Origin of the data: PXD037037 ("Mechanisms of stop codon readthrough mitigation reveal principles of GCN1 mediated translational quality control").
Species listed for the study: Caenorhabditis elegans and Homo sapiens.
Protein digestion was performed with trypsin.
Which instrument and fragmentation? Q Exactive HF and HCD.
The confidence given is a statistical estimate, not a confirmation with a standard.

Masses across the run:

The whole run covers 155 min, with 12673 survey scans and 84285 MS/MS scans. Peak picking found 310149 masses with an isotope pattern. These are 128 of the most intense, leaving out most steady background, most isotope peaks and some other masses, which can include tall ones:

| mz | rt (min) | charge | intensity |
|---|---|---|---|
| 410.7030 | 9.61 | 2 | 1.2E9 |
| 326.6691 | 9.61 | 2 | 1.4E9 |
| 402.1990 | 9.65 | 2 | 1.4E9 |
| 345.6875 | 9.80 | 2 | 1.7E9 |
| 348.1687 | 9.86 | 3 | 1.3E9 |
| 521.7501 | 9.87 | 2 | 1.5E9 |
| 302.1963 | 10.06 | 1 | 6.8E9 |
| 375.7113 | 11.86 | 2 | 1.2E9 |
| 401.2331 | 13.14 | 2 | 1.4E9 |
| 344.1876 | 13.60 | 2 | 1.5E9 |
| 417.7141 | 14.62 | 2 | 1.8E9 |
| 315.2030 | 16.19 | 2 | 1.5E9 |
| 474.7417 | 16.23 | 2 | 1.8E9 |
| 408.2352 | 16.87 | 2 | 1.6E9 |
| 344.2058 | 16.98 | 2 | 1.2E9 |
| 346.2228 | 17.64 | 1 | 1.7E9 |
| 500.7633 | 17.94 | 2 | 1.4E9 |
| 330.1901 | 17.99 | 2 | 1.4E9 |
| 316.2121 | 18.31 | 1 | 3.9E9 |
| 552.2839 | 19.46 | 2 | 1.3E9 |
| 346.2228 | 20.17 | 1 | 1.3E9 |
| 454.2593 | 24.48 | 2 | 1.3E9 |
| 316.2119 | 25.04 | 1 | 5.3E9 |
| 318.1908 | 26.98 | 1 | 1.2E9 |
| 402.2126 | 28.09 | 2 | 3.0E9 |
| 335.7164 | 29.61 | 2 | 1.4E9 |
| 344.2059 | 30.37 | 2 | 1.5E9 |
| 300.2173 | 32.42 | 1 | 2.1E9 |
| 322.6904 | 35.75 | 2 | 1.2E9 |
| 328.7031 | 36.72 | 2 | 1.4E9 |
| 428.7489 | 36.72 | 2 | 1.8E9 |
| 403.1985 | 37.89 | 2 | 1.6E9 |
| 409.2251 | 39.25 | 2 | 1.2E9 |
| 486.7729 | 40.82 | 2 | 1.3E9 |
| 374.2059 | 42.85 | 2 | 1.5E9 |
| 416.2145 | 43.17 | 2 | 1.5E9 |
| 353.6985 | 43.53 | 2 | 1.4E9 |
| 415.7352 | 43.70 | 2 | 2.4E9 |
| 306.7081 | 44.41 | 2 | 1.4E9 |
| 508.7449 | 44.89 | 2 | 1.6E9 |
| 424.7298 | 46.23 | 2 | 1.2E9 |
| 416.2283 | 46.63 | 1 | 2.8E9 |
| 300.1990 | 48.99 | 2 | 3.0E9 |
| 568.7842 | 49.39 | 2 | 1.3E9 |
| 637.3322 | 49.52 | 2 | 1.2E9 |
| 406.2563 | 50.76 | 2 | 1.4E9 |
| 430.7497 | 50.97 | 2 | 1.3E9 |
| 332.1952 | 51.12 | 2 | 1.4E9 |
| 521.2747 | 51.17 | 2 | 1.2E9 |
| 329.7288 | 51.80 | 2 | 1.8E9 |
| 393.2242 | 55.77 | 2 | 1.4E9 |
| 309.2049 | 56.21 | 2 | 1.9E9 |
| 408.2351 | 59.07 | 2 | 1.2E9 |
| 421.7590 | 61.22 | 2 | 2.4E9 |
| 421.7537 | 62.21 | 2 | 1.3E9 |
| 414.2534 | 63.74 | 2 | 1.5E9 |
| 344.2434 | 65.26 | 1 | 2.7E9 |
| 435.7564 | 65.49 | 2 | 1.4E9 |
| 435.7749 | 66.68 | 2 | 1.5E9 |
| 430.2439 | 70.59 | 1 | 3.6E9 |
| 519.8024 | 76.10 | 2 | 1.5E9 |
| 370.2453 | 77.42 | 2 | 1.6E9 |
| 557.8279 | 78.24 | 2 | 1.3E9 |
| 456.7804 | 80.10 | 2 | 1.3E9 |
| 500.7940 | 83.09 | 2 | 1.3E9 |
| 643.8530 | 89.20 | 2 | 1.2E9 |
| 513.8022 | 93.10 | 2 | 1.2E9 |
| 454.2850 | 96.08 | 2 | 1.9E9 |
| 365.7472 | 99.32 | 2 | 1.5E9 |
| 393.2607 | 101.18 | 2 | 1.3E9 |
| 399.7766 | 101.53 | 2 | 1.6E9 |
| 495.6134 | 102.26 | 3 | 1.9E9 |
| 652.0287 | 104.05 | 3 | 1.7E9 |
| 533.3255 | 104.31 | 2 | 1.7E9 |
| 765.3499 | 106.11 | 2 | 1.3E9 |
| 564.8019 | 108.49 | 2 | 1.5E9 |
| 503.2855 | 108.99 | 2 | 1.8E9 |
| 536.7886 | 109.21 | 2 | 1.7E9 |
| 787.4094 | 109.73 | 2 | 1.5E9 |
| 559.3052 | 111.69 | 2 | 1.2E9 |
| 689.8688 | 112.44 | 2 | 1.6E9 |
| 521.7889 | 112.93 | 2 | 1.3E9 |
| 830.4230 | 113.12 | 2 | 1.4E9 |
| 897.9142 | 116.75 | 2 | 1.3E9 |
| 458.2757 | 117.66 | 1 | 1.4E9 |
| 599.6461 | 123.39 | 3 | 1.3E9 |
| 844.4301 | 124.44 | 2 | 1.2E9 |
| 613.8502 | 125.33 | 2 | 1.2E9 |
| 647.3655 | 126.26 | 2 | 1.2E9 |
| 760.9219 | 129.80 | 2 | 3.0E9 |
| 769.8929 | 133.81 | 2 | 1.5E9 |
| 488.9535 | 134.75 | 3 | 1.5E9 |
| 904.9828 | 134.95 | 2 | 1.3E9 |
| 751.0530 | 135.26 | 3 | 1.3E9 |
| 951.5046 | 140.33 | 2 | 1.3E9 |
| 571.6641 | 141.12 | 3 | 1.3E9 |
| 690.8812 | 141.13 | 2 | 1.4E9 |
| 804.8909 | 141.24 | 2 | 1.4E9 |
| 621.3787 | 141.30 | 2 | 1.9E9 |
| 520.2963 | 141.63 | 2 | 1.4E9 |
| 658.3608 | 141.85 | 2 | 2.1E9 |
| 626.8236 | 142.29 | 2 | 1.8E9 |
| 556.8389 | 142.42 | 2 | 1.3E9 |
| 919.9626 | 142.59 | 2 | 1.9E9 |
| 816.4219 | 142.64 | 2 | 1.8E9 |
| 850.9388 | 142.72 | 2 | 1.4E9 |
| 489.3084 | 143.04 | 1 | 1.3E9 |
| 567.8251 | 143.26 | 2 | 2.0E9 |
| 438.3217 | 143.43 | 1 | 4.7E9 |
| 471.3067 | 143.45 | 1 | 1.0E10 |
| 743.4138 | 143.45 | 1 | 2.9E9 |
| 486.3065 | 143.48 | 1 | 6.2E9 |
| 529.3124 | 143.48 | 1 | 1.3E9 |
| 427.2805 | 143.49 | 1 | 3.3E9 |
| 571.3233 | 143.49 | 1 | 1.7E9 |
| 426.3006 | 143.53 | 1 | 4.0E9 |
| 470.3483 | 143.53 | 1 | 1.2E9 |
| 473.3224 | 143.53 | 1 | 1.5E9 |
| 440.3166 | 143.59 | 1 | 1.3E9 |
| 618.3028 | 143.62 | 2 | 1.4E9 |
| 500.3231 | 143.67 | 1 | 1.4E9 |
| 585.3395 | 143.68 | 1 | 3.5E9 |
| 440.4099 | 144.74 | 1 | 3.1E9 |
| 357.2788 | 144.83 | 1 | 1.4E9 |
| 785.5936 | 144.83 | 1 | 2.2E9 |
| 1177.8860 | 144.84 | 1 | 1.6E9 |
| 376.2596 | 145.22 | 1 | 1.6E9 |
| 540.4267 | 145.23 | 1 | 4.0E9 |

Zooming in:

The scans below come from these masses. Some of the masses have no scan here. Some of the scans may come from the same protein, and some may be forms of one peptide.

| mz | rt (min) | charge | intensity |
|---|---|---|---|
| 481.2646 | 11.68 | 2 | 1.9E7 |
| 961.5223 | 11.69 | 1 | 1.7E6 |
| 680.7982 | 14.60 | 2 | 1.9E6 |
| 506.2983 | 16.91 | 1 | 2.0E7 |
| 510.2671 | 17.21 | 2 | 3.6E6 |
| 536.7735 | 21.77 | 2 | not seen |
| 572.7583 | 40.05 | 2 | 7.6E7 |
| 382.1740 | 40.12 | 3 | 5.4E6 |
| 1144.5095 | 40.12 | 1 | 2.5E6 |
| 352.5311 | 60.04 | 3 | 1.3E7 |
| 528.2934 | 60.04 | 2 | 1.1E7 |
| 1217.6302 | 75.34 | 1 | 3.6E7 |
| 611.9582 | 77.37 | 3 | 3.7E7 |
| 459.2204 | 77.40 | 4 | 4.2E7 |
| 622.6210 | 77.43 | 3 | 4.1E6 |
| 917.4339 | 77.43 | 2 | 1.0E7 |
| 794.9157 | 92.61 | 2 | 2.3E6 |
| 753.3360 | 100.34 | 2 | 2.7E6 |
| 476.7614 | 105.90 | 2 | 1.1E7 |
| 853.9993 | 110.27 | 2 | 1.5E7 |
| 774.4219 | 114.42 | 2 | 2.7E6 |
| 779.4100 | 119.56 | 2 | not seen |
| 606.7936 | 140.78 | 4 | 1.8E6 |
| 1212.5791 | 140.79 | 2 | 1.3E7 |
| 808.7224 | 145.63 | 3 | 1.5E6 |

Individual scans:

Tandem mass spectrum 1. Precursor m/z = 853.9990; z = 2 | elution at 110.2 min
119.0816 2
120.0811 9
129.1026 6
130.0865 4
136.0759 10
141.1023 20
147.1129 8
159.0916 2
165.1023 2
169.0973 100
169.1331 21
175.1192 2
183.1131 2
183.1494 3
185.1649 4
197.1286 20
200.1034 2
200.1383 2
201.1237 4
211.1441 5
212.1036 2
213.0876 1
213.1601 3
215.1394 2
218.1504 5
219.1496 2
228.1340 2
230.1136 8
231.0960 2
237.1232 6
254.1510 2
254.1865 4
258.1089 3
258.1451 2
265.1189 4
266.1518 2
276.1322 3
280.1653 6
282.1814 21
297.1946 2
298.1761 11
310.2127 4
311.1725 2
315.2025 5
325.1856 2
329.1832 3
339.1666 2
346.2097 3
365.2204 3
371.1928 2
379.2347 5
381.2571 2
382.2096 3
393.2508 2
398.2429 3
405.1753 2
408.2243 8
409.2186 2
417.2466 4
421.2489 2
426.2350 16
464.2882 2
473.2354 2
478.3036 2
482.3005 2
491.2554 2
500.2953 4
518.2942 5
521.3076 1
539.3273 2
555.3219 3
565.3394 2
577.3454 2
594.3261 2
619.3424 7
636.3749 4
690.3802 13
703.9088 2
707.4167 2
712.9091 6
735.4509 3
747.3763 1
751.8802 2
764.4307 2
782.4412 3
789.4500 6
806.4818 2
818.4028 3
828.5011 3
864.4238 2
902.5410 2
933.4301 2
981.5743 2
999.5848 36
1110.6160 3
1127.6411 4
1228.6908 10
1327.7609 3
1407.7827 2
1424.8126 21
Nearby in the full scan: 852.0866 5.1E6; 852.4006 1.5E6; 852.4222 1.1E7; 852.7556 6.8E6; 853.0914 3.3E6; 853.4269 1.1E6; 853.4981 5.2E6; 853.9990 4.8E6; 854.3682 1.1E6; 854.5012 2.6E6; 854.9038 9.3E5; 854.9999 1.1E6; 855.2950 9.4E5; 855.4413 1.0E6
Rank 1: none found

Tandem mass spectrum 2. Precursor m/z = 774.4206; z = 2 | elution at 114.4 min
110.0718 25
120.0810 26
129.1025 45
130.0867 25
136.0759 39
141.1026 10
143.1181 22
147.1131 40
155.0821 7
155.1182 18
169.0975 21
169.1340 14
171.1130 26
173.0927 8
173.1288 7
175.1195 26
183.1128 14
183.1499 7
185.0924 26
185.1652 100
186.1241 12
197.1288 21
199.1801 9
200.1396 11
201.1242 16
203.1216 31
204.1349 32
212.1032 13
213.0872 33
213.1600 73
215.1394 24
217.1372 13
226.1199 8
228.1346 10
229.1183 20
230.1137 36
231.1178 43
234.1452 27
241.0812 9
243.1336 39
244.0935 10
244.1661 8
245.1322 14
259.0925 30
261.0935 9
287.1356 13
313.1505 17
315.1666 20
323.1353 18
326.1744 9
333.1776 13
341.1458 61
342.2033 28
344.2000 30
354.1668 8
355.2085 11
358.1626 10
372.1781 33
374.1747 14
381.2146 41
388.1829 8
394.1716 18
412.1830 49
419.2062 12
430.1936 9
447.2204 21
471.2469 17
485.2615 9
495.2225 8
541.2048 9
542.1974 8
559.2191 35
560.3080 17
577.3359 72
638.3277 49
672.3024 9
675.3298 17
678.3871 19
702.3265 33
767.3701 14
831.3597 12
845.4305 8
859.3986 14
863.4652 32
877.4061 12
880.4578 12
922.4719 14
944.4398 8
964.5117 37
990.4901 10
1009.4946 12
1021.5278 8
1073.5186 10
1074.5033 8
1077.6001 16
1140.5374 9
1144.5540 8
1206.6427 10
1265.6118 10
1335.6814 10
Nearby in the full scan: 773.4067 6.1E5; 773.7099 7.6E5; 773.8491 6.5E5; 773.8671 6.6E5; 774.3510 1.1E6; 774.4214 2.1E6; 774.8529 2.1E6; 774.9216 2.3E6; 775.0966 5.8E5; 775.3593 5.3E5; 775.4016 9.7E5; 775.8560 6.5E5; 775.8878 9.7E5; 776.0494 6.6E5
Rank 1: VLEQ(+0.98)LTGQTPVFSK
Certainty: 99%
Could also be: none in contention
Ion assignments:
147.1131	y1
234.1452	y2
381.2146	y3
577.3359	y5
678.3871	y6
863.4652	y8
964.5117	y9
1077.6001	y10
1206.6427	y11
1335.6814	y12
213.1600	b2
342.2033	b3
471.2469	b4
129.1025	y1-18
130.0867	y1-17
560.3080	y5-17
185.1652	a2
287.1356	int TGQ
344.2000	int PVF
354.1668	int LEQ(+0.98)-18
372.1781	int LEQ(+0.98)
388.1829	int TGQT
485.2615	int LEQ(+0.98)L
120.0810	immonium F

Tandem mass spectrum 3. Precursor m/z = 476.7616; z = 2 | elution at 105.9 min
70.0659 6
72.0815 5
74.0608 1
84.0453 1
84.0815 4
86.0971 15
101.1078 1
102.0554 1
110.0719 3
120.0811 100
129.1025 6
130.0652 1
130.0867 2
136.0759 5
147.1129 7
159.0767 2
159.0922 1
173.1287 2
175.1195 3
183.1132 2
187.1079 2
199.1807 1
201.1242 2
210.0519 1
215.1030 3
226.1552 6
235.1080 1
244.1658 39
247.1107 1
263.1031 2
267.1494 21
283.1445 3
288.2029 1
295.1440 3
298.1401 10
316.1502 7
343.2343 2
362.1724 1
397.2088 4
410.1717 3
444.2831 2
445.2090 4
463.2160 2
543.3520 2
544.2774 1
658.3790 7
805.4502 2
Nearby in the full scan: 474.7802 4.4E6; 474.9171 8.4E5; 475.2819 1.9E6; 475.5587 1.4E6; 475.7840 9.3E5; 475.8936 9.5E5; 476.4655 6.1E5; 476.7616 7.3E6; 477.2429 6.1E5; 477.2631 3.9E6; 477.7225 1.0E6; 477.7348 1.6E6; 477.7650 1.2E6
Rank 1: FFDVTVPK
Certainty: 99%
Could also be: none in contention
Ion assignments:
147.1129	y1
244.1658	y2
343.2343	y3
444.2831	y4
543.3520	y5
658.3790	y6
805.4502	y7
295.1440	b2
410.1717	b3
129.1025	y1-18
130.0867	y1-17
226.1552	y2-18
267.1494	a2
173.1287	int VT-28
183.1132	int VT-18
187.1079	int DV-28
201.1242	int VT
215.1030	int DV
235.1080	int FD-28
263.1031	int FD
298.1401	int DVT-18
316.1502	int DVT
362.1724	int FDV
463.2160	int FDVT
70.0659	immonium P
72.0815	immonium V
74.0608	immonium T
84.0815	immonium K-17
101.1078	immonium K
120.0811	immonium F

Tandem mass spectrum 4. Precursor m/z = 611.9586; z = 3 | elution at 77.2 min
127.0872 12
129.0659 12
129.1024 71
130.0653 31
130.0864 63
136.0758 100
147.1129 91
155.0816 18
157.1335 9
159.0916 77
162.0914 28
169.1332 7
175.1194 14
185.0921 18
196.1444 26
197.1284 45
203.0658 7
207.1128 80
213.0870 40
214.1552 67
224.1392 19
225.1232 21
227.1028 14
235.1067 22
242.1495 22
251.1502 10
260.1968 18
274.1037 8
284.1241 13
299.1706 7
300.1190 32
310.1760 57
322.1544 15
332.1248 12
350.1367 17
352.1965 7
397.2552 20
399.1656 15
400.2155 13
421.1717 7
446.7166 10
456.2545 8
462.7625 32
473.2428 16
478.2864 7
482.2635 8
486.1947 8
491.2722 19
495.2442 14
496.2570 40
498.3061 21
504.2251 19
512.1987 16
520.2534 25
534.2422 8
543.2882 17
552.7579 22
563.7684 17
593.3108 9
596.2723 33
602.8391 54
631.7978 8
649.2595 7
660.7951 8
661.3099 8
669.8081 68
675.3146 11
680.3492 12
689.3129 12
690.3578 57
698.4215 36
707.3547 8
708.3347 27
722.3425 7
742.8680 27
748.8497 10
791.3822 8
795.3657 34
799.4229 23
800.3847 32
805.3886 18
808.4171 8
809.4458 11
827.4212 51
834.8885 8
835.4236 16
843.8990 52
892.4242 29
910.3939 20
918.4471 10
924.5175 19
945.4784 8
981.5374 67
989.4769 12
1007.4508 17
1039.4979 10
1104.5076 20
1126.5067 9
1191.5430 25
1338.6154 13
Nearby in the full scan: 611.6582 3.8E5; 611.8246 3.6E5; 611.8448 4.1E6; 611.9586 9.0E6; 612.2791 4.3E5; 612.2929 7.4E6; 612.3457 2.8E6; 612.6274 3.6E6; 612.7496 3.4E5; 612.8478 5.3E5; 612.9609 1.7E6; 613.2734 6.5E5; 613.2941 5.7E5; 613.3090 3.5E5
Rank 1: FSDALRHPDSPDWYK
Certainty: 99%
Could also be: none in contention
Ion assignments:
147.1129	y1
310.1760	y2
496.2570	y3
708.3347	y5
795.3657	y6
910.3939	y7
1007.4508	y8
504.2251	y8^2+
707.3547	y11^2+
742.8680	y12^2+
800.3847	y13^2+
843.8990	y14^2+
235.1067	b2
350.1367	b3
421.1717	b4
690.3578	b6
827.4212	b7
1039.4979	b9
520.2534	b9^2+
563.7684	b10^2+
1338.6154	b12
669.8081	b12^2+
129.1024	y1-18
130.0864	y1-17
791.3822	y13-18^2+
834.8885	y14-18^2+
332.1248	b3-18
660.7951	b12-18^2+
207.1128	a2
799.4229	a7
185.0921	int SP
203.0658	int SD
213.0870	int PD
274.1037	int SDA
300.1190	int PDS
399.1656	int PDW
456.2545	int DALR
478.2864	int ALRH
512.1987	int PDSPD
136.0758	immonium Y
159.0916	immonium W

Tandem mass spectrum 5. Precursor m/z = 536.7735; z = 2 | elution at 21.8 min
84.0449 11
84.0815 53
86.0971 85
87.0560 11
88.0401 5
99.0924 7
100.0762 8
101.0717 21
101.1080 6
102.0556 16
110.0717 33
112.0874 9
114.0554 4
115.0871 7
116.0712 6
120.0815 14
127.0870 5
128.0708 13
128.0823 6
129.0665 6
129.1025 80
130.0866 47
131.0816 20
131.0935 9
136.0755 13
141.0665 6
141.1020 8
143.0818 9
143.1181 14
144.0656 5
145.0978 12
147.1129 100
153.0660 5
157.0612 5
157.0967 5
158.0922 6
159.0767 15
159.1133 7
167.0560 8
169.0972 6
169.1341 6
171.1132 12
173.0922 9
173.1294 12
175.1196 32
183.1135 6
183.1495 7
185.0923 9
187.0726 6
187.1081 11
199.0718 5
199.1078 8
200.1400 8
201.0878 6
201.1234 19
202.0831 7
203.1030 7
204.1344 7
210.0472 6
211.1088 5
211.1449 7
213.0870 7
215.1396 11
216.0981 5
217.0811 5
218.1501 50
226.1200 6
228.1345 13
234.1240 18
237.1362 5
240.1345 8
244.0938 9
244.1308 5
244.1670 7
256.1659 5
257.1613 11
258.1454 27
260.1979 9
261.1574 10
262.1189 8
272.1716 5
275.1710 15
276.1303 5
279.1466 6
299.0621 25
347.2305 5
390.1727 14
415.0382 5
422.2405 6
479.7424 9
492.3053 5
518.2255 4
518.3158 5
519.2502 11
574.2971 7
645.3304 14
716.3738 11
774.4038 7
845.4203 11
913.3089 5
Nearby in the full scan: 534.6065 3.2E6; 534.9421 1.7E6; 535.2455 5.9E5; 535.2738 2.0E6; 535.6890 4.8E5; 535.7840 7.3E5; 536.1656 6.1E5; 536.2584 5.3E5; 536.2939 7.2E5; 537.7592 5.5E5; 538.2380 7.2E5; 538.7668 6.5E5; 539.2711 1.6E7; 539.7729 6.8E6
Rank 1: INEAAAQAER
Certainty: 90%
Could also be: none in contention
Ion assignments:
175.1196	y1
574.2971	y5
645.3304	y6
716.3738	y7
845.4203	y8
228.1345	b2
158.0922	y1-17
211.1088	b2-17
200.1400	a2
84.0449	immonium E-18
86.0971	immonium L/I
87.0560	immonium N
101.0717	immonium Q
102.0556	immonium E
112.0874	immonium R-17

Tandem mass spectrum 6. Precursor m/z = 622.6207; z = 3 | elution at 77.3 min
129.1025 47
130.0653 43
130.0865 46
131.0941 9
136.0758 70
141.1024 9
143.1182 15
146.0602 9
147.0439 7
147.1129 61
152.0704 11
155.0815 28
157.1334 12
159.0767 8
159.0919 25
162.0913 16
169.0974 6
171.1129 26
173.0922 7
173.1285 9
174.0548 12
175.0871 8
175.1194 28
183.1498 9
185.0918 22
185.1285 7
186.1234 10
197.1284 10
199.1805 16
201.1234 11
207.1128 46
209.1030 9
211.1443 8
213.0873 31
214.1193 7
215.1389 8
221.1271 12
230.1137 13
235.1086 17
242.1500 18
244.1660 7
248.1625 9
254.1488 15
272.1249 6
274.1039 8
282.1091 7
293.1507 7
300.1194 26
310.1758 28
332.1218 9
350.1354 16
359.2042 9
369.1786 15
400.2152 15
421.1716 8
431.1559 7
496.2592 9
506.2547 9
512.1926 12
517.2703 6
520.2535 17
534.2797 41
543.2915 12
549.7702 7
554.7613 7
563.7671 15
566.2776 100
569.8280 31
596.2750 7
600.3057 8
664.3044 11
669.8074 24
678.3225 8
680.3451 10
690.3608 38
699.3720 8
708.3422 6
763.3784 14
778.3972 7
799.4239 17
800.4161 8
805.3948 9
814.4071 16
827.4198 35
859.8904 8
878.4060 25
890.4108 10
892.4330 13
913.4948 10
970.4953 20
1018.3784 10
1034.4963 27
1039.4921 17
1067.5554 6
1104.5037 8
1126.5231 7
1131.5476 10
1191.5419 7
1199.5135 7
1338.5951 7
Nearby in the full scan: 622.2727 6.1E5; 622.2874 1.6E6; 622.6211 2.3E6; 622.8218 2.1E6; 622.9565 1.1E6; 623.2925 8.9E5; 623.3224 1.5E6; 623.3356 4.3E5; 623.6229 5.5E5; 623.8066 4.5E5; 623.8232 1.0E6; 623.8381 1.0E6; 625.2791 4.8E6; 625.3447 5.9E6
Against scan 4, this peptide measures about 31.99 Da heavier. Recurring here: scan 4's b7, b9, b9^2+, b10^2+, b12, b12^2+, y1 and y2. Shifted by that mass, divided by the ion's charge: that scan's y14^2+ to 859.8904.
Rank 1: FSDALRHPDSPDW(+31.99)YK
Certainty: 90%
Could also be: none in contention
Ion assignments:
147.1129	y1
310.1758	y2
859.8904	y14^2+
235.1086	b2
350.1354	b3
421.1716	b4
690.3608	b6
827.4198	b7
1039.4921	b9
520.2535	b9^2+
1126.5231	b10
563.7671	b10^2+
1338.5951	b12
669.8074	b12^2+
129.1025	y1-18
130.0865	y1-17
293.1507	y2-17
332.1218	b3-18
554.7613	b10-18^2+
207.1128	a2
799.4239	a7
274.1039	int SDA
282.1091	int PDS-18
300.1194	int PDS
431.1559	int PDW(+31.99)
136.0758	immonium Y
159.0919	immonium W

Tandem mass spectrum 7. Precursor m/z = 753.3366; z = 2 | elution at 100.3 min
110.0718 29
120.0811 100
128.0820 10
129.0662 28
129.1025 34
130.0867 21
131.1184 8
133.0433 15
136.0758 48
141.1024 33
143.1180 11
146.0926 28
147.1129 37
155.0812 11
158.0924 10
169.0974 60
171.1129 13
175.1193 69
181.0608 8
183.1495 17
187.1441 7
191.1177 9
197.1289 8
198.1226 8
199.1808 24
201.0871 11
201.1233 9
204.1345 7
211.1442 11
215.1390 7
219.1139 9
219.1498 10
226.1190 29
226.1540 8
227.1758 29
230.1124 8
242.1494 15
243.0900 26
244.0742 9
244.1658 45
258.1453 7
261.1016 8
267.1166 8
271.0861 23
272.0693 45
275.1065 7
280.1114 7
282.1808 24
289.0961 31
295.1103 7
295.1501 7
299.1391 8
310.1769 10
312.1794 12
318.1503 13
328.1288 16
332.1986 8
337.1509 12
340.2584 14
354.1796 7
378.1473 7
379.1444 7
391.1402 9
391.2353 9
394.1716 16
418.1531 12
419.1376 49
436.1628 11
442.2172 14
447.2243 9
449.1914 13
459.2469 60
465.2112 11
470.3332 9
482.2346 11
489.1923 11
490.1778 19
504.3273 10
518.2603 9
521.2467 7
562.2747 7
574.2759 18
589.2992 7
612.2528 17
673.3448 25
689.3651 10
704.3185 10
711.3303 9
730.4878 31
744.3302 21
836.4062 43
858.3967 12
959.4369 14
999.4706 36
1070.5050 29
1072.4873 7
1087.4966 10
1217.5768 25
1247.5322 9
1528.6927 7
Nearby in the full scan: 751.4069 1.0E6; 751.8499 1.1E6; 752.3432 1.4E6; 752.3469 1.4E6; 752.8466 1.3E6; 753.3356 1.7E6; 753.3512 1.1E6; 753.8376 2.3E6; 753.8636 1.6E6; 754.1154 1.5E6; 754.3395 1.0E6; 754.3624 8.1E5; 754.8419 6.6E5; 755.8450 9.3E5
Rank 1: QC(+57.02)FAYYVDFHR
Certainty: 99%
Could also be: none in contention
Ion assignments:
175.1193	y1
312.1794	y2
459.2469	y3
574.2759	y4
673.3448	y5
836.4062	y6
999.4706	y7
1070.5050	y8
1217.5768	y9
289.0961	b2
436.1628	b3
158.0924	y1-17
295.1501	y2-17
442.2172	y3-17
271.0861	b2-18
272.0693	b2-17
418.1531	b3-18
419.1376	b3-17
489.1923	b4-18
490.1778	b4-17
261.1016	a2
744.3302	precursor-18^2+
191.1177	int FA-28
219.1139	int FA
379.1444	int C(+57.02)FA
110.0718	immonium H
120.0811	immonium F
133.0433	immonium C(cam)
136.0758	immonium Y

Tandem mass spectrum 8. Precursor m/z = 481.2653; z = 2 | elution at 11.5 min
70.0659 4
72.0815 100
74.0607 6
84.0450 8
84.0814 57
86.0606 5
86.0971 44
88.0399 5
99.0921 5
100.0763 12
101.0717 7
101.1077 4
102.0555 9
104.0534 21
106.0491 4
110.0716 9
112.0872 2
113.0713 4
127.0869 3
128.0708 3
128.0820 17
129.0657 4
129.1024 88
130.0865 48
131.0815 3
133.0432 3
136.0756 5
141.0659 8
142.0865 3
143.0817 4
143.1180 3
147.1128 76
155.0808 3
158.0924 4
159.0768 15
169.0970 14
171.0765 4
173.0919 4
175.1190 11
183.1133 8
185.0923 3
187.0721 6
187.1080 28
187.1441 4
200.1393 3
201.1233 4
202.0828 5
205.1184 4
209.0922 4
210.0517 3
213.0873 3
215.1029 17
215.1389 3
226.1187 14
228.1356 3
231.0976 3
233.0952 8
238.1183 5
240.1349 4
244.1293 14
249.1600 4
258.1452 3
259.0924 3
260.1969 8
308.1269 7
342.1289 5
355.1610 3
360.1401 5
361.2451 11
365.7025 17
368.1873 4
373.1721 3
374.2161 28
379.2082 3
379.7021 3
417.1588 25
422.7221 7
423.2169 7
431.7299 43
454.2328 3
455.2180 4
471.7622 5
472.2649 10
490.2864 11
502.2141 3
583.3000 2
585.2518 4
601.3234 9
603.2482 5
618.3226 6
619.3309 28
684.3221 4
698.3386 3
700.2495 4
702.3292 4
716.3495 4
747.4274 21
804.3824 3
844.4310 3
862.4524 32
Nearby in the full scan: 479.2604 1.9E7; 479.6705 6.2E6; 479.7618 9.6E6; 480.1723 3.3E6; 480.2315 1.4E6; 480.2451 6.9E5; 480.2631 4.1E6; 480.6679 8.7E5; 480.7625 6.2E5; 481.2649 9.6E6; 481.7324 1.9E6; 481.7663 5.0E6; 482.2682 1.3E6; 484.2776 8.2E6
Rank 1: VDKEETIK
Certainty: 99%
Could also be: none in contention
Ion assignments:
147.1128	y1
260.1969	y2
361.2451	y3
490.2864	y4
619.3309	y5
747.4274	y6
374.2161	y6^2+
862.4524	y7
431.7299	y7^2+
215.1029	b2
702.3292	b6
129.1024	y1-18
130.0865	y1-17
601.3234	y5-18
365.7025	y6-17^2+
422.7221	y7-18^2+
423.2169	y7-17^2+
454.2328	b4-18
455.2180	b4-17
684.3221	b6-18
187.1080	a2
187.1441	int TI-28
213.0873	int ET-18
215.1389	int TI
231.0976	int ET
240.1349	int KE-18
244.1293	int DK
258.1452	int KE
259.0924	int EE
342.1289	int EET-18
355.1610	int DKE-18
360.1401	int EET
373.1721	int DKE
502.2141	int DKEE
72.0815	immonium V
74.0607	immonium T
84.0450	immonium E-18
84.0814	immonium K-17
86.0971	immonium L/I
88.0399	immonium D
101.1077	immonium K
102.0555	immonium E

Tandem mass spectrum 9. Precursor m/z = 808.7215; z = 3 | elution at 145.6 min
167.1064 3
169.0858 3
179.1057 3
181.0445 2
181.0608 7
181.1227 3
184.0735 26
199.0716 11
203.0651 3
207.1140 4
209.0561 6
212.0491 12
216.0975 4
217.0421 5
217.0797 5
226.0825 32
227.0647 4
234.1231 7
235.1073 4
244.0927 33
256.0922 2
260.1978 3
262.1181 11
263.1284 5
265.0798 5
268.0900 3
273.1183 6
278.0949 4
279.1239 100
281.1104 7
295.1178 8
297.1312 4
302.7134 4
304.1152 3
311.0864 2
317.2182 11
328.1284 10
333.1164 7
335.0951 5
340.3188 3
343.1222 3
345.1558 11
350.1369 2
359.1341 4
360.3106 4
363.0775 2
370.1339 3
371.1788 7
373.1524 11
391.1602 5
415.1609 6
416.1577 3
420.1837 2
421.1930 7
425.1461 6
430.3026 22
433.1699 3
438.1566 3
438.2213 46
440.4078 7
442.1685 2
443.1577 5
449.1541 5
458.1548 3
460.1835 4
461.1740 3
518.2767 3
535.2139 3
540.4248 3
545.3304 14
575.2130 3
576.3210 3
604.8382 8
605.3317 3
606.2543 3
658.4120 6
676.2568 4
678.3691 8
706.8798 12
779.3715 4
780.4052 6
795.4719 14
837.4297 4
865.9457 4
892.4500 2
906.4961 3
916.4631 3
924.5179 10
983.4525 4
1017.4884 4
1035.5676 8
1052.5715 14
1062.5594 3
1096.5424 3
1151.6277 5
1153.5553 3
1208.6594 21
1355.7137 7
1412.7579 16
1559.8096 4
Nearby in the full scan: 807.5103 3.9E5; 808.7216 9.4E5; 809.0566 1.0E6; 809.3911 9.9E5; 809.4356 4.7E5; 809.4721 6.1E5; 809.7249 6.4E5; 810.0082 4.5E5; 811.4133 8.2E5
Rank 1: ENFSDTGNFGFGVQEHIDLGIK
Certainty: 99%
Could also be: none in contention
Ion assignments:
260.1978	y2
317.2182	y3
430.3026	y4
545.3304	y5
658.4120	y6
795.4719	y7
924.5179	y8
1052.5715	y9
1151.6277	y10
576.3210	y10^2+
1208.6594	y11
604.8382	y11^2+
1355.7137	y12
678.3691	y12^2+
1412.7579	y13
706.8798	y13^2+
1559.8096	y14
780.4052	y14^2+
837.4297	y15^2+
865.9457	y16^2+
916.4631	y17^2+
1017.4884	y19^2+
244.0927	b2
391.1602	b3
906.4961	y8-18
1035.5676	y9-17
518.2767	y9-17^2+
226.0825	b2-18
227.0647	b2-17
373.1524	b3-18
460.1835	b4-18
461.1740	b4-17
575.2130	b5-18
676.2568	b6-18
216.0975	a2
199.0716	int DT-18
203.0651	int SD
207.1140	int FS-28
217.0797	int DT
234.1231	int NF-28
235.1073	int FS
262.1181	int NF
273.1183	int TGN
304.1152	int SDT
350.1369	int FSD
420.1837	int TGNF

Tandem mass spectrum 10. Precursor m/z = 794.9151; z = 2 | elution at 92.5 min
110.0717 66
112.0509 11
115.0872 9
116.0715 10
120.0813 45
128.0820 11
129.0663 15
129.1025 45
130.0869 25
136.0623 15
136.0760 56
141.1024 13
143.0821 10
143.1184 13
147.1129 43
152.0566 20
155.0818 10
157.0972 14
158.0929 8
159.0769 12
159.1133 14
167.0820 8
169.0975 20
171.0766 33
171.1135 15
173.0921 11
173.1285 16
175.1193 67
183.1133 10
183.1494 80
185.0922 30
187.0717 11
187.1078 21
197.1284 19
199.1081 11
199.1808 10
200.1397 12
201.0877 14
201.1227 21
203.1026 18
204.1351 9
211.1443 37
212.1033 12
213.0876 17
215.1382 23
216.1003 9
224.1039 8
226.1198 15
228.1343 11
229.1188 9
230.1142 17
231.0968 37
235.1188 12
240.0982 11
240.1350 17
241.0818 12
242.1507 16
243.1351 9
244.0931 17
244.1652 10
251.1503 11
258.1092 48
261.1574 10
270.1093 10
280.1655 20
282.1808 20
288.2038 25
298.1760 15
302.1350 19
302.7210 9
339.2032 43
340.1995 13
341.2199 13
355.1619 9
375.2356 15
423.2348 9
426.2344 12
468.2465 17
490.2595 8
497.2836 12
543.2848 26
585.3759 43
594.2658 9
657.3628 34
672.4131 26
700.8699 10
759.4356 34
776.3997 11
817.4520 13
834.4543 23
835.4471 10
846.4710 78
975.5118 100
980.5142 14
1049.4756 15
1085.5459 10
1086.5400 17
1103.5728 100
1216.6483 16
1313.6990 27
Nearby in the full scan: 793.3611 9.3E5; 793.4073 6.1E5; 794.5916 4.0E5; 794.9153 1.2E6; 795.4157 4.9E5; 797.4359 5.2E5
Rank 1: STSPIQESSSPLSIR
Certainty: 99%
Could also be: none in contention
Ion assignments:
175.1193	y1
288.2038	y2
375.2356	y3
585.3759	y5
672.4131	y6
759.4356	y7
846.4710	y8
975.5118	y9
1103.5728	y10
1216.6483	y11
1313.6990	y12
657.3628	y12^2+
700.8699	y13^2+
158.0929	y1-17
1085.5459	y10-18
1086.5400	y10-17
543.2848	y10-18^2+
171.0766	b2-18
258.1092	b3-18
355.1619	b4-18
468.2465	b5-18
280.1655	int SPI-18
298.1760	int SPI
339.2032	int PIQ
426.2344	int SPIQ

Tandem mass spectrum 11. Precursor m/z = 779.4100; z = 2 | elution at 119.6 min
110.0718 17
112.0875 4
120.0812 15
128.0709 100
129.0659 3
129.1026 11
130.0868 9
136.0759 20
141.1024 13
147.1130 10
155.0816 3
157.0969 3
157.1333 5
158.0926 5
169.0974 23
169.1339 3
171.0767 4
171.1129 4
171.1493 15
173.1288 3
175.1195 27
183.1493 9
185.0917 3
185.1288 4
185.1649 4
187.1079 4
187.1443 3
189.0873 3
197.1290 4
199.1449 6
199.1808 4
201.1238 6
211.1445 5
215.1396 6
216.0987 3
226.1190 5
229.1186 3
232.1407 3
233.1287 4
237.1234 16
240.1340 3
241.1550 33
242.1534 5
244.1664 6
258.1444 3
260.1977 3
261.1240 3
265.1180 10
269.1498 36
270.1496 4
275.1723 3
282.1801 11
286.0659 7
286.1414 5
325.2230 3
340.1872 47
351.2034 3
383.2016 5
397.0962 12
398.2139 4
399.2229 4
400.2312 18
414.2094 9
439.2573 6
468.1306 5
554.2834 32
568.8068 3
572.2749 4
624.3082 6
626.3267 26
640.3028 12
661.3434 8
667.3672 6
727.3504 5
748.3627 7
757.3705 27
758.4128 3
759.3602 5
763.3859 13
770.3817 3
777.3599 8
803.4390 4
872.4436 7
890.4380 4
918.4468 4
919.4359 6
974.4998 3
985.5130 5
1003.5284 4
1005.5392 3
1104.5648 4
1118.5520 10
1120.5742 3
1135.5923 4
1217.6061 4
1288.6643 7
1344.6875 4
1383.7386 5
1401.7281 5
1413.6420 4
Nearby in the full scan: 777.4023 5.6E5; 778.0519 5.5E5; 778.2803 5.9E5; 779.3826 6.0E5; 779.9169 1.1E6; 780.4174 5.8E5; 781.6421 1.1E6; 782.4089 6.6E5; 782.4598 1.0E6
Rank 1: no peptide assigned

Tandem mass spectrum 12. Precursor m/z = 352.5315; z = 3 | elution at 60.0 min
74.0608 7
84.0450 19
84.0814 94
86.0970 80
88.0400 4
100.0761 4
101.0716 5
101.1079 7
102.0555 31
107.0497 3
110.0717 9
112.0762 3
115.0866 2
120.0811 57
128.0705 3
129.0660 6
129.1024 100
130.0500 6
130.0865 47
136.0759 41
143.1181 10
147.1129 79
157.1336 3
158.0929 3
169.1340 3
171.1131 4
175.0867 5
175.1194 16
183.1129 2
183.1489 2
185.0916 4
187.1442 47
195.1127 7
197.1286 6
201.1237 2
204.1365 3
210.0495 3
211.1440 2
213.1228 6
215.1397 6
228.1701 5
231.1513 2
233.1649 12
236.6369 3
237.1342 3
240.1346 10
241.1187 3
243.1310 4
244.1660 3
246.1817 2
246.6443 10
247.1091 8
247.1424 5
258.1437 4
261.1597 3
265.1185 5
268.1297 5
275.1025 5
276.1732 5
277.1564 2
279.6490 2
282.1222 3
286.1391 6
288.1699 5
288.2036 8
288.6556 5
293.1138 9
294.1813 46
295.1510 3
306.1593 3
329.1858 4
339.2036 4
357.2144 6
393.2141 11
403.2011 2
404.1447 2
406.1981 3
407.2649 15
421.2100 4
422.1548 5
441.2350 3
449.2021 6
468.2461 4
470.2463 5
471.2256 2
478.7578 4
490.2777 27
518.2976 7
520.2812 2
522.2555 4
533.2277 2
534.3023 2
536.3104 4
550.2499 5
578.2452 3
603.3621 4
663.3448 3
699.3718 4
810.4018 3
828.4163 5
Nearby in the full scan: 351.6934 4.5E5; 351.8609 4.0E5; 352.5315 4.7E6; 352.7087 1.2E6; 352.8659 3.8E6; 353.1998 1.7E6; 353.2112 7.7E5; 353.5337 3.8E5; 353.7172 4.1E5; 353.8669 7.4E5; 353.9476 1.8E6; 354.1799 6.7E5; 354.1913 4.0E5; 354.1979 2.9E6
Rank 1: VKEYELFK
Certainty: 99%
Could also be: none in contention
Ion assignments:
147.1129	y1
74.0608	y1^2+
294.1813	y2
407.2649	y3
204.1365	y3^2+
536.3104	y4
699.3718	y5
828.4163	y6
478.7578	y7^2+
228.1701	b2
357.2144	b3
520.2812	b4
129.1024	y1-18
130.0865	y1-17
276.1732	y2-18
277.1564	y2-17
518.2976	y4-18
810.4018	y6-18
406.1981	y6-17^2+
470.2463	y7-17^2+
211.1440	b2-17
339.2036	b3-18
403.2011	int KEY-18
404.1447	int EYE-18
421.2100	int KEY
422.1548	int EYE
550.2499	int KEYE
84.0450	immonium E-18
84.0814	immonium K-17
86.0970	immonium L/I
101.1079	immonium K
102.0555	immonium E
120.0811	immonium F
136.0759	immonium Y

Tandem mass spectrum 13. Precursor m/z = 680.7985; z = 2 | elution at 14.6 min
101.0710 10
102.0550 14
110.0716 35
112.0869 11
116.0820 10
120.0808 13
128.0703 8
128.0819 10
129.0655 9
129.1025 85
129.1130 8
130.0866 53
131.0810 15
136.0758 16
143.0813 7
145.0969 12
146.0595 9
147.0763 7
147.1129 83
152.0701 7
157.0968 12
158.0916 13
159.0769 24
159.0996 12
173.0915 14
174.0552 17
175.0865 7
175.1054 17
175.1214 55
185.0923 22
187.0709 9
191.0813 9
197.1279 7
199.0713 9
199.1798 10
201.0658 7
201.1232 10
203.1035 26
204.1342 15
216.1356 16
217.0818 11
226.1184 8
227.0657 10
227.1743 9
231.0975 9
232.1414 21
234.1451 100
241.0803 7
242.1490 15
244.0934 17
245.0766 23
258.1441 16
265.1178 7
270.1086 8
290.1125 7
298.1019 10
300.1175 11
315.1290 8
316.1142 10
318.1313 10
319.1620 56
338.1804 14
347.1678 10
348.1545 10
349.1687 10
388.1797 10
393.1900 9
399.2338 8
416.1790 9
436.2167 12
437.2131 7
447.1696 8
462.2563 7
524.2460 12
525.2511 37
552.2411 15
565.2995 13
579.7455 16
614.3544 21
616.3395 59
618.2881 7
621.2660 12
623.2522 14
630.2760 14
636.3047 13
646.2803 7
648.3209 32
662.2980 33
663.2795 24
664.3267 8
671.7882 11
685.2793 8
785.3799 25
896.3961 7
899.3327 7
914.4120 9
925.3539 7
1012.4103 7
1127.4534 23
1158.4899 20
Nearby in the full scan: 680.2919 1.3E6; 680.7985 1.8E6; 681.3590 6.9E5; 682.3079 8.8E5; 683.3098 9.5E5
Rank 1: TTDEEHGELDSK
Certainty: 99%
Could also be: none in contention
Ion assignments:
147.1129	y1
234.1451	y2
349.1687	y3
462.2563	y4
648.3209	y6
785.3799	y7
393.1900	y7^2+
914.4120	y8
1158.4899	y10
579.7455	y10^2+
630.2760	y11^2+
203.1035	b2
318.1313	b3
447.1696	b4
899.3327	b8
1012.4103	b9
1127.4534	b10
129.1025	y1-18
130.0866	y1-17
216.1356	y2-18
896.3961	y8-18
621.2660	y11-18^2+
185.0923	b2-18
300.1175	b3-18
175.1054	a2
671.7882	precursor-18^2+
437.2131	int HGEL
102.0550	immonium E
110.0716	immonium H

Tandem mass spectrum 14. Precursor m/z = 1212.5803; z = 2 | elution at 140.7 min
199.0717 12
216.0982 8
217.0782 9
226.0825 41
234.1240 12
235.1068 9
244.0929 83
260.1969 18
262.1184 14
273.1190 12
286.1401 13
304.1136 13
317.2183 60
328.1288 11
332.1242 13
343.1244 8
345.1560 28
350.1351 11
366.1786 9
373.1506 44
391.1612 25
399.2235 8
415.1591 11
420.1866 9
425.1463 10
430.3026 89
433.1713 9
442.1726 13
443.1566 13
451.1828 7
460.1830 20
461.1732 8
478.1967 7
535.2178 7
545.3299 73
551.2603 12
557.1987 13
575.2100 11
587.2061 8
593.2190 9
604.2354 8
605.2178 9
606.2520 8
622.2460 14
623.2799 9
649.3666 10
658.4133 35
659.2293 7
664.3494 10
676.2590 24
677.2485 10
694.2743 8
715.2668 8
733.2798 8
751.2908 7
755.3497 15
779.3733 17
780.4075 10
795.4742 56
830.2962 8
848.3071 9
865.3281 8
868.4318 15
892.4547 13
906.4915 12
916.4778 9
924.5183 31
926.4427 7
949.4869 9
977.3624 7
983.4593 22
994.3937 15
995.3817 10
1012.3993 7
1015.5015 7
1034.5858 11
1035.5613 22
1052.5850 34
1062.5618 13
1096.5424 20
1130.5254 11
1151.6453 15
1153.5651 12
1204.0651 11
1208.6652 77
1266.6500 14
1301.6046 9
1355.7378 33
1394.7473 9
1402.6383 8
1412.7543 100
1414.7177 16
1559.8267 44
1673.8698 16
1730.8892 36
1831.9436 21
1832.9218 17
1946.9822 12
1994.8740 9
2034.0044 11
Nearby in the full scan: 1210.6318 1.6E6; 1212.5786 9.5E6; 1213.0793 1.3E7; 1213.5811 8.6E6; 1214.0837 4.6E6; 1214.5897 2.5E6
Same neutral mass as scan 9, at another charge, but 5 min earlier. Recurring here: scan 9's y9, y10, y11, y12, y13, y14, y14^2+ and y17^2+.
Rank 1: ENFSDTGNFGFGVQEHIDLGIK
Certainty: 99%
Could also be: none in contention
Ion assignments:
260.1969	y2
317.2183	y3
430.3026	y4
545.3299	y5
658.4133	y6
795.4742	y7
924.5183	y8
1052.5850	y9
1151.6453	y10
1208.6652	y11
1355.7378	y12
1412.7543	y13
1559.8267	y14
780.4075	y14^2+
1673.8698	y15
1730.8892	y16
1831.9436	y17
916.4778	y17^2+
1946.9822	y18
2034.0044	y19
244.0929	b2
391.1612	b3
478.1967	b4
593.2190	b5
694.2743	b6
751.2908	b7
865.3281	b8
1012.3993	b9
1994.8740	b18
1035.5613	y9-17
1394.7473	y13-18
226.0825	b2-18
373.1506	b3-18
460.1830	b4-18
461.1732	b4-17
575.2100	b5-18
676.2590	b6-18
677.2485	b6-17
733.2798	b7-18
848.3071	b8-17
994.3937	b9-18
995.3817	b9-17
1130.5254	b21-18^2+
216.0982	a2
1204.0651	precursor-17^2+
234.1240	int NF-28
235.1068	int FS
262.1184	int NF
273.1190	int TGN
286.1401	int DLG
304.1136	int SDT
332.1242	int FSD-18
350.1351	int FSD
366.1786	int HID
399.2235	int IDLG
420.1866	int TGNF
451.1828	int FSDT

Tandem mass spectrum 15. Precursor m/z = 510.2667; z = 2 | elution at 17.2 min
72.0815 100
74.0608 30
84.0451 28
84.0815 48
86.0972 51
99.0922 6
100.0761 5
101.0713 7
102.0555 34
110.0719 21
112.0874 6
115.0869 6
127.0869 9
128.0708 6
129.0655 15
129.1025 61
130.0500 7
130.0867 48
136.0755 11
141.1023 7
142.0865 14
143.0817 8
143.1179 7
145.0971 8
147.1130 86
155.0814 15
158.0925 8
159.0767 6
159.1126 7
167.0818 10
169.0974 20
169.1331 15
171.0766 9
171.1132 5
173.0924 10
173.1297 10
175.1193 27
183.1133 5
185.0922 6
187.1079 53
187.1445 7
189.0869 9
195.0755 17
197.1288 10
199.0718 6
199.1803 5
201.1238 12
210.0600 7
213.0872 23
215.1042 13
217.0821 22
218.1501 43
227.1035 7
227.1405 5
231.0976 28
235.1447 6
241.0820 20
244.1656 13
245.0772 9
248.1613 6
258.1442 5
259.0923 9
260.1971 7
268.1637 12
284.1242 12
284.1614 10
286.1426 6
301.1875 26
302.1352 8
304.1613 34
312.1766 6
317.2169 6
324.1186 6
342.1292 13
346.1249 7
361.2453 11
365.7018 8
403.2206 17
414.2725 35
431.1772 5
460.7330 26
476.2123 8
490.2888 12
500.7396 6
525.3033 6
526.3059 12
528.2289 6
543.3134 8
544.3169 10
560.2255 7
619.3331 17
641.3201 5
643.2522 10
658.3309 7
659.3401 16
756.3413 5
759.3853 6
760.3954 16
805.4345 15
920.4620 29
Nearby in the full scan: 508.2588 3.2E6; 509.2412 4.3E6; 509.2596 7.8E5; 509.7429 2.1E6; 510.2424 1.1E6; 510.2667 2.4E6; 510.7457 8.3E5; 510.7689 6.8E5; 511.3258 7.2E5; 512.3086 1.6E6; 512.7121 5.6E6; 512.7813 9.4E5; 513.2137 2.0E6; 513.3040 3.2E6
Relative to scan 8, the neutral mass is about 58.00 Da heavier. Recurring here: that scan's b2, y1, y2, y3, y4 and y5. Shifted by that mass, divided by the ion's charge: that scan's y6 to 805.4345, y6^2+ to 403.2206, y7 to 920.4620, y7^2+ to 460.7330.
Rank 1: VDK(+58.01)EETIK
Certainty: 75%
Could also be: none in contention
Ion assignments:
147.1130	y1
260.1971	y2
361.2453	y3
490.2888	y4
619.3331	y5
805.4345	y6
403.2206	y6^2+
920.4620	y7
460.7330	y7^2+
215.1042	b2
129.1025	y1-18
130.0867	y1-17
187.1079	a2
431.1772	int DK(+58.01)E
560.2255	int DK(+58.01)EE
72.0815	immonium V
74.0608	immonium T
84.0451	immonium E-18
84.0815	immonium K-17
86.0972	immonium L/I
102.0555	immonium E

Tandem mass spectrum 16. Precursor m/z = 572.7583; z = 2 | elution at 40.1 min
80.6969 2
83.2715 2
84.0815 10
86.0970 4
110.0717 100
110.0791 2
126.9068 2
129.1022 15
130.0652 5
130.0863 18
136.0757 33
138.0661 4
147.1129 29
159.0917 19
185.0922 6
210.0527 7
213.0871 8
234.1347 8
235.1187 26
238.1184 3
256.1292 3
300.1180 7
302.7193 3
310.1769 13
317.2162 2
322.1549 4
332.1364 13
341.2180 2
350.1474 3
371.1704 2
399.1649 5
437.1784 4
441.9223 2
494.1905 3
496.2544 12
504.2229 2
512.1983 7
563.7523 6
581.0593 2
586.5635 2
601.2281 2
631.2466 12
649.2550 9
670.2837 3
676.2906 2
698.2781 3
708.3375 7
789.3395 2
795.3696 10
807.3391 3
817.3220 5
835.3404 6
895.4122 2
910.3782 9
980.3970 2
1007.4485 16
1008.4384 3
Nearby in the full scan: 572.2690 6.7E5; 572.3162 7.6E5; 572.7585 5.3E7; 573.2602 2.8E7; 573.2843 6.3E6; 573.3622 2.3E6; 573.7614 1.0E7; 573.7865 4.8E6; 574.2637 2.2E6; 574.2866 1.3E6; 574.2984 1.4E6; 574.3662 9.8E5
Relative to scan 4, the neutral mass is about 689.35 Da lighter. The peaks in common include scan 4's y1, y2, y3, y5, y6, y8 and y8^2+. Moved by the same mass: that scan's b9 to 350.1474 (b3 here), b12 to 649.2550 (b6 here).
Rank 1: HPDSPDWYK
Certainty: 99%
Could also be: none in contention
Ion assignments:
147.1129	y1
310.1769	y2
496.2544	y3
708.3375	y5
795.3696	y6
1007.4485	y8
504.2229	y8^2+
235.1187	b2
350.1474	b3
437.1784	b4
649.2550	b6
835.3404	b7
129.1022	y1-18
130.0863	y1-17
332.1364	b3-18
631.2466	b6-18
817.3220	b7-18
980.3970	b8-18
322.1549	a3
807.3391	a7
563.7523	precursor-18^2+
185.0922	int SP
213.0871	int PD
300.1180	int PDS
399.1649	int PDW
512.1983	int PDSPD
698.2781	int PDSPDW
84.0815	immonium K-17
110.0717	immonium H
136.0757	immonium Y
159.0917	immonium W

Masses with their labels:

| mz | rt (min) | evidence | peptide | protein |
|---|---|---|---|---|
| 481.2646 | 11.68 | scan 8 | VDKEETIK | rpl-11.1 |
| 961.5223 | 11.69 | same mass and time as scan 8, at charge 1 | VDKEETIK | rpl-11.1 |
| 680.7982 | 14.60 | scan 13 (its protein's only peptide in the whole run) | TTDEEHGELDSK | B0280.9 (rests on one peptide) |
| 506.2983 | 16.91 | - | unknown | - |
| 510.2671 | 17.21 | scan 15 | VDK(+58.01)EETIK (uncertain) | rpl-11.1, if the peptide is right |
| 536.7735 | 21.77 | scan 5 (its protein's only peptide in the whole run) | INEAAAQAER | ctf-18 (rests on one peptide) |
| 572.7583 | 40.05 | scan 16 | HPDSPDWYK | cox-6b |
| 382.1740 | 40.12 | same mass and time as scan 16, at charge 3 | HPDSPDWYK | cox-6b |
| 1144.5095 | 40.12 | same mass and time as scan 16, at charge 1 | HPDSPDWYK | cox-6b |
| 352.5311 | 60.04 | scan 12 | VKEYELFK | rpl-11.1 |
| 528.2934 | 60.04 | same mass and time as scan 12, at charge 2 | VKEYELFK | rpl-11.1 |
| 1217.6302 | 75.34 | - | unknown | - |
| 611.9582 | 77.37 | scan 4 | FSDALRHPDSPDWYK | cox-6b |
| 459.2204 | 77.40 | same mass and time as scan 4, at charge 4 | FSDALRHPDSPDWYK | cox-6b |
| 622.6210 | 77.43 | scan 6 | FSDALRHPDSPDW(+31.99)YK | cox-6b |
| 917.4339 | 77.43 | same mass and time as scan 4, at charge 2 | FSDALRHPDSPDWYK | cox-6b |
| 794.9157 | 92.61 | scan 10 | STSPIQESSSPLSIR | mcu-1 |
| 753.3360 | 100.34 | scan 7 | QC(+57.02)FAYYVDFHR | cox-6b |
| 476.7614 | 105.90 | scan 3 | FFDVTVPK | mcu-1 |
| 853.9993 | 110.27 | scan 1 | unknown | - |
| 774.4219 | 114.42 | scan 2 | VLEQ(+0.98)LTGQTPVFSK | rpl-11.1 (or a close relative) |
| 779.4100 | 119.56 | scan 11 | unknown | - |
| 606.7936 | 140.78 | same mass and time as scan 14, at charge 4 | ENFSDTGNFGFGVQEHIDLGIK | rpl-11.1 (or a close relative) |
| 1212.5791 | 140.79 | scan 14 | ENFSDTGNFGFGVQEHIDLGIK | rpl-11.1 (or a close relative) |
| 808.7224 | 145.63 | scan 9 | ENFSDTGNFGFGVQEHIDLGIK | rpl-11.1 (or a close relative) |

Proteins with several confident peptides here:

- Scans 2, 8, 9, 12 and 14: 4 peptides of Large ribosomal subunit protein uL5A (rpl-11.1, Q94300). These scans cover residues 46-59, 96-125 and 164-171 of its 196 residues. 2 of the peptides could also come from a close relative. Scan 15 may belong here too.
- Scans 3 and 10: 2 peptides of Calcium uniporter protein, mitochondrial (mcu-1, Q21121). These scans cover residues 40-54 and 134-141 of its 333 residues.
- Scans 4, 6, 7 and 16: 3 peptides of Cytochrome oxidase c subunit VIb (cox-6b, Q9BL34). These scans cover residues 22-36 and 65-75 of its 121 residues.